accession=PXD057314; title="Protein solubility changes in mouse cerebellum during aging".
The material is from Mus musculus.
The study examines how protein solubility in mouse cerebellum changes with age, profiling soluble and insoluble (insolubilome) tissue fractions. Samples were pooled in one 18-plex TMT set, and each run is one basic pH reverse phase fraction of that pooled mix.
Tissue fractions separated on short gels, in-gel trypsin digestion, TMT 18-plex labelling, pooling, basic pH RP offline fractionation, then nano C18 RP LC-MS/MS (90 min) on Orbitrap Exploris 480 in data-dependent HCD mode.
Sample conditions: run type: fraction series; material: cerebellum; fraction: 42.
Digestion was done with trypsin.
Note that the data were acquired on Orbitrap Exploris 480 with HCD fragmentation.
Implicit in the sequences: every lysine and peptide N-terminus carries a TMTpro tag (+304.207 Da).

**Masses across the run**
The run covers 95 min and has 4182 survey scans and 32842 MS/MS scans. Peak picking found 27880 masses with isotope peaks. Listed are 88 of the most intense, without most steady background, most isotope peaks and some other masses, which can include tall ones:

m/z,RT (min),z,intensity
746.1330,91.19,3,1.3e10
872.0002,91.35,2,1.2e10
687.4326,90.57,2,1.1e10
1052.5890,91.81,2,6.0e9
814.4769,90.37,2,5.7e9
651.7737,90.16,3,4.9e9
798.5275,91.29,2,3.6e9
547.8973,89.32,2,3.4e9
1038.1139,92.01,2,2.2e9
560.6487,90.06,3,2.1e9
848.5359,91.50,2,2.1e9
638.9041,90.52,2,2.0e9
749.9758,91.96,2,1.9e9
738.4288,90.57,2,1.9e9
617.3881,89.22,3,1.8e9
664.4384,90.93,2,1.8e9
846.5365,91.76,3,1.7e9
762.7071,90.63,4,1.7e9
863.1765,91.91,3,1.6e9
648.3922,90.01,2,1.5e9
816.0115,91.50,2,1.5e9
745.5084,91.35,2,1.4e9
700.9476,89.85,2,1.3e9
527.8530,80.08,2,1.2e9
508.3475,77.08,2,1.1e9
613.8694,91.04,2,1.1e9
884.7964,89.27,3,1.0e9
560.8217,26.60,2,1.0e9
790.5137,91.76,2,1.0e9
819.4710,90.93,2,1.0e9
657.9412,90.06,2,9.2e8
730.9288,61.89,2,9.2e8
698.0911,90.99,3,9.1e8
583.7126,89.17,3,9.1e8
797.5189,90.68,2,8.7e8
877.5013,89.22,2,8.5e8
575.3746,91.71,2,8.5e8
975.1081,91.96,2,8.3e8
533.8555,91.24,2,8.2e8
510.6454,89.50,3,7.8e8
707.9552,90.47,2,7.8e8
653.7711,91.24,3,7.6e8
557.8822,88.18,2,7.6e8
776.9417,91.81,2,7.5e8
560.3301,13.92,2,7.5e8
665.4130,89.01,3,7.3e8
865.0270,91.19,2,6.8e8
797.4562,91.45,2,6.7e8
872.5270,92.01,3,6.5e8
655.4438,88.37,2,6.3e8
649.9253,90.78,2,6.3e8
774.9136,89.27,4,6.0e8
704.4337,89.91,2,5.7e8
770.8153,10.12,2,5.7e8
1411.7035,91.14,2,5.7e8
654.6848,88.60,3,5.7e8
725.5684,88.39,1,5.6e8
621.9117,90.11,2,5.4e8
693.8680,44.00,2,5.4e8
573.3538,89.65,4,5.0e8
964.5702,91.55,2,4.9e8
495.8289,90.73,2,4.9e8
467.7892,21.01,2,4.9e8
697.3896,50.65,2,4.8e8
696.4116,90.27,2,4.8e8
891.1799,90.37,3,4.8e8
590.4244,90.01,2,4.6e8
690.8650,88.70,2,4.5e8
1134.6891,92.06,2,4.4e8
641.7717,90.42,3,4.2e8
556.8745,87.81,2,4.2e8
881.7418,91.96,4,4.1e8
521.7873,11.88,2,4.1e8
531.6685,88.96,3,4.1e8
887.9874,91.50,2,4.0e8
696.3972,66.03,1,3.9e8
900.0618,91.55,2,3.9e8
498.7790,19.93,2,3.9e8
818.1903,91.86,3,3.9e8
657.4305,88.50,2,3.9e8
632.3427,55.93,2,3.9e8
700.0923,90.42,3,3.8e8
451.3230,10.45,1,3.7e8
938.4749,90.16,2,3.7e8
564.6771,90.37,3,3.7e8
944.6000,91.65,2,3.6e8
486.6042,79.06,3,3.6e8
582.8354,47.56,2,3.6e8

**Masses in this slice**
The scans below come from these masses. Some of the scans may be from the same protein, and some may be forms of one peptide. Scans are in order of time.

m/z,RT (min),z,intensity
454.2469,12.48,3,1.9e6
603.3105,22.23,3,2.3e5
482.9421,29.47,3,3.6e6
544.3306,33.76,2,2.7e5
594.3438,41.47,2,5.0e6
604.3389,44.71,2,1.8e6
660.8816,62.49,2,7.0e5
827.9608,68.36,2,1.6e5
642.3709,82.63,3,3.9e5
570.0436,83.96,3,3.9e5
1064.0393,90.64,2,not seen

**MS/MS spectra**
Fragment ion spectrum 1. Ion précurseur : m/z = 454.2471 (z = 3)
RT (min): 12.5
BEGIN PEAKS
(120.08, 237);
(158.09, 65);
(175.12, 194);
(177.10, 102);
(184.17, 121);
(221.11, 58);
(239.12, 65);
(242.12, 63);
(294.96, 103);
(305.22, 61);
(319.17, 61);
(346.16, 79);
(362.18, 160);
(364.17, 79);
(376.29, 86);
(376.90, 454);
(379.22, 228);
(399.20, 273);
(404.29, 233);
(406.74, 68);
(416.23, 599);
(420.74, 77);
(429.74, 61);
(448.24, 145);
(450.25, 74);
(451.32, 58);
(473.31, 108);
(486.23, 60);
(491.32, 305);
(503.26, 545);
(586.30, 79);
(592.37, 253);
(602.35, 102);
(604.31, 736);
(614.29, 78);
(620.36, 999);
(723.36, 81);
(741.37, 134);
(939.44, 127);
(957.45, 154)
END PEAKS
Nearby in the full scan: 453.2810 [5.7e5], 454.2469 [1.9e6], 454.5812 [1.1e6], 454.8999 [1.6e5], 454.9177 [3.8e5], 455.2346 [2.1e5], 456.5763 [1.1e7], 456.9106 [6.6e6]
Fragment matches:
175.12 y1 +R
319.17 y3 +GS
416.23 y4 +P
503.26 y5 +S
604.31 y6 +T
741.37 y7 +H
957.45 y9 +SE
404.29 b1 +V
491.32 b2 +S
620.36 b3 +E
379.22 b4²⁺ +H
429.74 b5²⁺ +T
158.09 y1-NH3
399.20 y4-NH3
486.23 y5-NH3
586.30 y6-H2O
723.36 y7-H2O
362.18 y7-H2O²⁺
939.44 y9-H2O
473.31 b2-H2O
602.35 b3-H2O
420.74 b5-H2O²⁺
376.29 a1
592.37 a3
448.24 parent-H2O³⁺
221.11 internal HT-H2O
239.12 internal HT
242.12 internal SPG
305.22 tag ion
Match: VSEHTSPGSR, 99%

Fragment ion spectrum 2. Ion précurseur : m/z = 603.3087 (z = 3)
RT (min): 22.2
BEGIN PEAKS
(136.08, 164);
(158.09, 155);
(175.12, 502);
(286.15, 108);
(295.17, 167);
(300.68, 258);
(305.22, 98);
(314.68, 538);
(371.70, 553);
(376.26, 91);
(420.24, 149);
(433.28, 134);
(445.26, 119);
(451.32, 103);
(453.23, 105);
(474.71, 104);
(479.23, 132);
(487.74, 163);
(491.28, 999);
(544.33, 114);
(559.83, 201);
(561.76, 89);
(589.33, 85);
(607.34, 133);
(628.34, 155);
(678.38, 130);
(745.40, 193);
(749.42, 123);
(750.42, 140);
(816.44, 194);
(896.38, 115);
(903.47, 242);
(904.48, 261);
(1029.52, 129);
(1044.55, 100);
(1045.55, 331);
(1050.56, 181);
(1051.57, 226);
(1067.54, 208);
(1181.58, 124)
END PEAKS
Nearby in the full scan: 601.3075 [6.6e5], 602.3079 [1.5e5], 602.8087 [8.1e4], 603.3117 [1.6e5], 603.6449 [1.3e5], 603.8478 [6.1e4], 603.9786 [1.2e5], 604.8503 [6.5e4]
Fragment matches:
175.12 y1 +R
445.26 y4 +AAQ
544.33 y5 +V
745.40 y7 +NS
816.44 y8 +A
903.47 y9 +S
376.26 b1 +A
491.28 b2 +D
628.34 b3 +H
314.68 b3²⁺
371.70 b4²⁺ +N
453.23 b5²⁺ +Y
158.09 y1-NH3
286.15 y2-NH3
487.74 b6-H2O²⁺
136.08 imm Y
305.22 tag ion
904.48 y9 isotope
Match: ADHNYSANSVAAQR, 99%

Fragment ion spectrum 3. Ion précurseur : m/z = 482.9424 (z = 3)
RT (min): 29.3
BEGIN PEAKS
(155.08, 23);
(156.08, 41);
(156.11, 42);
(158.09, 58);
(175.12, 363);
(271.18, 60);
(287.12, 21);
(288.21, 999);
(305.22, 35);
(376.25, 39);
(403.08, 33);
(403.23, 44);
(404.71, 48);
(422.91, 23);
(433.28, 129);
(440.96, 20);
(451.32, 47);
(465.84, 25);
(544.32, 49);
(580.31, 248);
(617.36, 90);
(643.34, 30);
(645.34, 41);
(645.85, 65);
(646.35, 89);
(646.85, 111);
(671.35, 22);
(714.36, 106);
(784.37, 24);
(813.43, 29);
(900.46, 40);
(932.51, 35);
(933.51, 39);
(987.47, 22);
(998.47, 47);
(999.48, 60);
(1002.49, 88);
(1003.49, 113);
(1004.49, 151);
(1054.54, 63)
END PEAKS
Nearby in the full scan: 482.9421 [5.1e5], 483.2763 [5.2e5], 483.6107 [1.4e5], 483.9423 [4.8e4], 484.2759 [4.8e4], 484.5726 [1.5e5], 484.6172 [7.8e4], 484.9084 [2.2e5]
Fragment matches:
175.12 y1 +R
288.21 y2 +I
403.23 y3 +D
376.25 b1 +A
433.28 b2 +G
617.36 b4 +PS
580.31 b9²⁺
158.09 y1-NH3
271.18 y2-NH3
714.36 y6-NH3
813.43 y7-NH3
900.46 y8-NH3
1054.54 y10-NH3
155.08 internal GP
305.22 tag ion
Match: AGPSVGRDDIR, 99%

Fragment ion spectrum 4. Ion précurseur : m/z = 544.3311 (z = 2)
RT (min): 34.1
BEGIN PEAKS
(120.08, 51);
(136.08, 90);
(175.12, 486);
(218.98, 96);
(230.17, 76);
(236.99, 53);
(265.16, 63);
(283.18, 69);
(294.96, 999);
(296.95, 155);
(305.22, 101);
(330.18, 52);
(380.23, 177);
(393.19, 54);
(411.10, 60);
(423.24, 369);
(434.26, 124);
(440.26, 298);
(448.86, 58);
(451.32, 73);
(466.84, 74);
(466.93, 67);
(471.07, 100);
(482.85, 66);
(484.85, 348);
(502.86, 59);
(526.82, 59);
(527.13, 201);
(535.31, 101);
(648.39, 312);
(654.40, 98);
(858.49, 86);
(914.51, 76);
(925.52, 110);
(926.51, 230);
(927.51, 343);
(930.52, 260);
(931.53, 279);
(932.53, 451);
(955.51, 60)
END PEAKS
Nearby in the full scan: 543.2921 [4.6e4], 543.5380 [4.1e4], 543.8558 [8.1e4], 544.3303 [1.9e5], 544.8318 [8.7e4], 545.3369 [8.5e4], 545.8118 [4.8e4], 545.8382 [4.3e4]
Fragment matches:
175.12 y1 +R
440.26 y4 +PPA
654.40 y6 +TL
434.26 b1 +E
535.31 b2 +T
648.39 b3 +L
423.24 y4-NH3
305.22 tag ion
Match: ETLPPAR, 90%

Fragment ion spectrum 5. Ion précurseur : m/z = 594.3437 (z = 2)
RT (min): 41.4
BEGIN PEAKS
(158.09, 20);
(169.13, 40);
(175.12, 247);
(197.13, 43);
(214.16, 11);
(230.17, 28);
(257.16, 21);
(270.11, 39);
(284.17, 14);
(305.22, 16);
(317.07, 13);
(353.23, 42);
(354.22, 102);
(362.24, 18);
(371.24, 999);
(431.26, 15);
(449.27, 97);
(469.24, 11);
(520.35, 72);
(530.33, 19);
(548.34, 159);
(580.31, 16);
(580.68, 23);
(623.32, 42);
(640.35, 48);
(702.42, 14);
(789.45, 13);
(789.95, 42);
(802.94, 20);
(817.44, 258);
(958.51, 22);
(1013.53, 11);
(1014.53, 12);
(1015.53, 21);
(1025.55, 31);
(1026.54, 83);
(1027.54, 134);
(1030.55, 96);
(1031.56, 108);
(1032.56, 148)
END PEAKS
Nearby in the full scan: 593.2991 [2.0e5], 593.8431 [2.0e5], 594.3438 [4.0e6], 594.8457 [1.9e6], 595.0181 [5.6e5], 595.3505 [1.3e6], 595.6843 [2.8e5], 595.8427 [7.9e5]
Fragment matches:
175.12 y1 +R
371.24 y3 +PV
640.35 y6 +PGD
362.24 b1 +G
449.27 b2 +S
548.34 b3 +V
702.42 b5 +PG
817.44 b6 +D
158.09 y1-NH3
257.16 y2-NH3
353.23 y3-H2O
354.22 y3-NH3
469.24 y4-NH3
623.32 y6-NH3
431.26 b2-H2O
530.33 b3-H2O
520.35 a3
789.45 a6
169.13 internal VP-CO
197.13 internal VP
270.11 internal PGD
305.22 tag ion
Match: GSVPGDPVR, 99%

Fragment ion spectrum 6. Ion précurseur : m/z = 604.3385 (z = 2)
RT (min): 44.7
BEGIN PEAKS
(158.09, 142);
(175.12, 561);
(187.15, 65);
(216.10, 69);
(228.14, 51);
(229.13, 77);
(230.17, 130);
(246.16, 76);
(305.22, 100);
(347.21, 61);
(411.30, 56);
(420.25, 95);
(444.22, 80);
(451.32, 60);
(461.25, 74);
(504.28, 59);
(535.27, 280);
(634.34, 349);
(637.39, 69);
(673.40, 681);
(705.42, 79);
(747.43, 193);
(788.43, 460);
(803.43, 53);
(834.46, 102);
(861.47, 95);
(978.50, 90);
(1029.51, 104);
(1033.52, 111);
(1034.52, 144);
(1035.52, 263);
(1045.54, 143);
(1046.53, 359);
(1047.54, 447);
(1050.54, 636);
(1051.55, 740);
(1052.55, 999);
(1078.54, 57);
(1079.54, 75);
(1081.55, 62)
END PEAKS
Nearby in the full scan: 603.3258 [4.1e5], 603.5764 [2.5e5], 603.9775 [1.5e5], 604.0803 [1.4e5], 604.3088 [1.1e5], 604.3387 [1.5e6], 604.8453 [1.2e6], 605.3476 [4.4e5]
Fragment matches:
175.12 y1 +R
246.16 y2 +A
347.21 y3 +T
461.25 y4 +N
673.40 y6 +VL
788.43 y7 +D
420.25 b1 +D
535.27 b2 +D
634.34 b3 +V
747.43 b4 +L
861.47 b5 +N
158.09 y1-NH3
229.13 y2-NH3
444.22 y4-NH3
305.22 tag ion
Match: DDVLNTAR, 99%
Probably co-isolated: TLGEEVTR (2+), giving y4 504.28, b4 705.42, y7 803.43, b5 834.46

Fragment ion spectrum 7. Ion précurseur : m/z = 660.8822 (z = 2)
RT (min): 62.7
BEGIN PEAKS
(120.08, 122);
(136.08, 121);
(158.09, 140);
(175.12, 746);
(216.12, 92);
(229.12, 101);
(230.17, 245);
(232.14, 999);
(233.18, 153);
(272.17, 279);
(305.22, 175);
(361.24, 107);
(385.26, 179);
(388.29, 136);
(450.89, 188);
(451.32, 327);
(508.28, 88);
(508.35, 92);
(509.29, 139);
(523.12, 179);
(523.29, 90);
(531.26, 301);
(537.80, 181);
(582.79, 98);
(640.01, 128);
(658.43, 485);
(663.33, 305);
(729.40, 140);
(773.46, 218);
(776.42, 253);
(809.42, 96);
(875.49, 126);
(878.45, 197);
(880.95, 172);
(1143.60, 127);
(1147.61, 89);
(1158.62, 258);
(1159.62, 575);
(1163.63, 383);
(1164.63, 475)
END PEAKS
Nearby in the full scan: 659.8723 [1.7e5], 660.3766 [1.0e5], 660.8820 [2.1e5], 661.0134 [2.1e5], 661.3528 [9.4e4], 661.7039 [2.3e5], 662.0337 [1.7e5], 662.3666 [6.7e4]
Fragment matches:
175.12 y1 +R
658.43 y6
773.46 y7 +D
663.33 b3 +QDD
776.42 b4 +L
875.49 b5 +V
158.09 y1-NH3
305.22 tag ion
Match: QDDLVISAR, 99%

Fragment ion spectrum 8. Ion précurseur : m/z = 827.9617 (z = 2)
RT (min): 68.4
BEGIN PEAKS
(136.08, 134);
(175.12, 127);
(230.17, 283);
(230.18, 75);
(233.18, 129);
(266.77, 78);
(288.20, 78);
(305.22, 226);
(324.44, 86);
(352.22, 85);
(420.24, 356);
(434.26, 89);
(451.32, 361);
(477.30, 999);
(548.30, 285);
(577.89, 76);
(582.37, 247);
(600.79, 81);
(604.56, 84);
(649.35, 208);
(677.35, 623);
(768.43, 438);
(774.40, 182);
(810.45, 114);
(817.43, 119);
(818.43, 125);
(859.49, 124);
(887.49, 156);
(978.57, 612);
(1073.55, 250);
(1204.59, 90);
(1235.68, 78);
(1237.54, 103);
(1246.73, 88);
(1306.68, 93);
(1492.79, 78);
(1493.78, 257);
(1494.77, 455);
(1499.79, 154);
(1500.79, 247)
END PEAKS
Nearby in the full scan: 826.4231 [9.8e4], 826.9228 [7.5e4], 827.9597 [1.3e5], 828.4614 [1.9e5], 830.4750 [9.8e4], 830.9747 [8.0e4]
Fragment matches:
451.32 y1 +K
582.37 y2 +M
768.43 y4 +GE
978.57 y6 +PI
1235.68 y8 +QE
420.24 b1 +D
548.30 b2 +Q
677.35 b3 +E
774.40 b4 +P
887.49 b5 +I
1073.55 b7 +GE
1204.59 b8 +M
649.35 a3
859.49 a5
305.22 tag ion
Match: DQEPIGEMK, 99%

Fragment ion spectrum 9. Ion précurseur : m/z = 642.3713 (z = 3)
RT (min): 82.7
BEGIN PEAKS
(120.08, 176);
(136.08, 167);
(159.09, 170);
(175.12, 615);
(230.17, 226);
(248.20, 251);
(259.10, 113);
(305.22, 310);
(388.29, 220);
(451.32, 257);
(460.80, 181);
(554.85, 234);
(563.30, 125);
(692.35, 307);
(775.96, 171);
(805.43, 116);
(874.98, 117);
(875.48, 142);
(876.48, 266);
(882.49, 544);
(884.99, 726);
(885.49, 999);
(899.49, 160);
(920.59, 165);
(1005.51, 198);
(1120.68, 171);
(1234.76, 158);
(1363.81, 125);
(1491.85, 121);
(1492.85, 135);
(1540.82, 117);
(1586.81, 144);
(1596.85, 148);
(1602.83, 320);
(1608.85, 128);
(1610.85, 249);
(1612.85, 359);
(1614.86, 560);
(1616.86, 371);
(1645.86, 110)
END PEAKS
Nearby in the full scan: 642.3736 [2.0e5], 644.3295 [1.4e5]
Fragment matches:
175.12 y1 +R
920.59 y5
460.80 y5²⁺
1120.68 y7 +AE
1491.85 y10 +EEI
563.30 b2 +EE
692.35 b3 +E
805.43 b4 +I
876.48 b5 +A
1005.51 b6 +E
775.96 b8²⁺ +LK
305.22 tag ion
1492.85 y10 isotope
Match: EEEIAELKAER, 99%

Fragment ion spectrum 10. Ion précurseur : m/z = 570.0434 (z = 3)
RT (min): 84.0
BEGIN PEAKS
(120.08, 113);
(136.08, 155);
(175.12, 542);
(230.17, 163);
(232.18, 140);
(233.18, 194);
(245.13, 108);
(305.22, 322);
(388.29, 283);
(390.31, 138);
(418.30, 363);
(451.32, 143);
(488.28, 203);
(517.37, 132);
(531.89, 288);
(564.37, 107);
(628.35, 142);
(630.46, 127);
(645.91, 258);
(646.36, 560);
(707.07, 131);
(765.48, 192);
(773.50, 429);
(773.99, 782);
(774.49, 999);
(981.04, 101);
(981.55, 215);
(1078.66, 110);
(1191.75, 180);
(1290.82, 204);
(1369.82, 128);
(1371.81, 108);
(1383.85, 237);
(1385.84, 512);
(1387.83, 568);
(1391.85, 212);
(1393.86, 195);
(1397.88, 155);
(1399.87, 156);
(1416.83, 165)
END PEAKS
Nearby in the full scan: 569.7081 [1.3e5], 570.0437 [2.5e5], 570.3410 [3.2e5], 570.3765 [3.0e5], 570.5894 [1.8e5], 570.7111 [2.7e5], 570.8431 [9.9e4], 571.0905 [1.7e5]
Fragment matches:
175.12 y1 +R
646.36 y6
1078.66 y7 +K
1191.75 y8 +I
1290.82 y9 +V
645.91 y9²⁺
418.30 b1 +I
517.37 b2 +V
630.46 b3 +I
531.89 b4²⁺ +K
245.13 y2-NH3
628.35 y6-H2O
390.31 a1
564.37 parent-NH3³⁺
305.22 tag ion
Match: IVIKPSSLSR, 99%

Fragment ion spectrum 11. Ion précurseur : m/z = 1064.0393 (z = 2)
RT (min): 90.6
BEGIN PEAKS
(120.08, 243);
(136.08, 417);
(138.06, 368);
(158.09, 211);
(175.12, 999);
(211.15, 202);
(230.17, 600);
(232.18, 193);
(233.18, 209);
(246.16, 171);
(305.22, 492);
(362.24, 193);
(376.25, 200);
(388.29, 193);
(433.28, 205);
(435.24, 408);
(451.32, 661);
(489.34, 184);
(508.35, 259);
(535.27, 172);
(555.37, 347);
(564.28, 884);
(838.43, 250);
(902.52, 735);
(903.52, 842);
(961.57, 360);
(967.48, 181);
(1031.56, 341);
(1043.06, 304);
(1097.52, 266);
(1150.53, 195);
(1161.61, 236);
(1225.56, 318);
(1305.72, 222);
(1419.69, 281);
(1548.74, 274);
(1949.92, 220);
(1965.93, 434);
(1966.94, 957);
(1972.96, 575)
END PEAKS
Fragment matches:
175.12 y1 +R
555.37 y5
902.52 y8 +PSY
1031.56 y9 +E
362.24 b1 +G
433.28 b2 +A
838.43 b5 +FEE
967.48 b6 +E
1225.56 b8 +EE
158.09 y1-NH3
120.08 imm F
136.08 imm Y
305.22 tag ion
903.52 y8 isotope
Match: GAFEEEEEPSYPILGR, 99%

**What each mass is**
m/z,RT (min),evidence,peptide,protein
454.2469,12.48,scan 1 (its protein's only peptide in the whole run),VSEHTSPGSR,Pcdhga11 (rests on one peptide)
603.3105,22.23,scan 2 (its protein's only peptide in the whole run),ADHNYSANSVAAQR,Foxn2 (rests on one peptide)
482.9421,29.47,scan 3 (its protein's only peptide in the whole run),AGPSVGRDDIR,Selenoo (rests on one peptide)
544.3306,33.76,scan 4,ETLPPAR,Cabp1
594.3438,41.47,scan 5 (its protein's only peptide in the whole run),GSVPGDPVR,Ube2q1 (rests on one peptide)
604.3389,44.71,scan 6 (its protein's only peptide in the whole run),DDVLNTAR,Tmlhe (rests on one peptide)
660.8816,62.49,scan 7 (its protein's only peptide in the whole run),QDDLVISAR,Dagla (rests on one peptide)
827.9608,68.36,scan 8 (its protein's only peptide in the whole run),DQEPIGEMK,Nemf (rests on one peptide)
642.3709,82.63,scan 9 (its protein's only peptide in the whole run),EEEIAELKAER,Ppfia3 (rests on one peptide)
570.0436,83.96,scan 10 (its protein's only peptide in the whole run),IVIKPSSLSR,Ints2 (rests on one peptide)
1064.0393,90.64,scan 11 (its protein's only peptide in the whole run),GAFEEEEEPSYPILGR,Svil (rests on one peptide)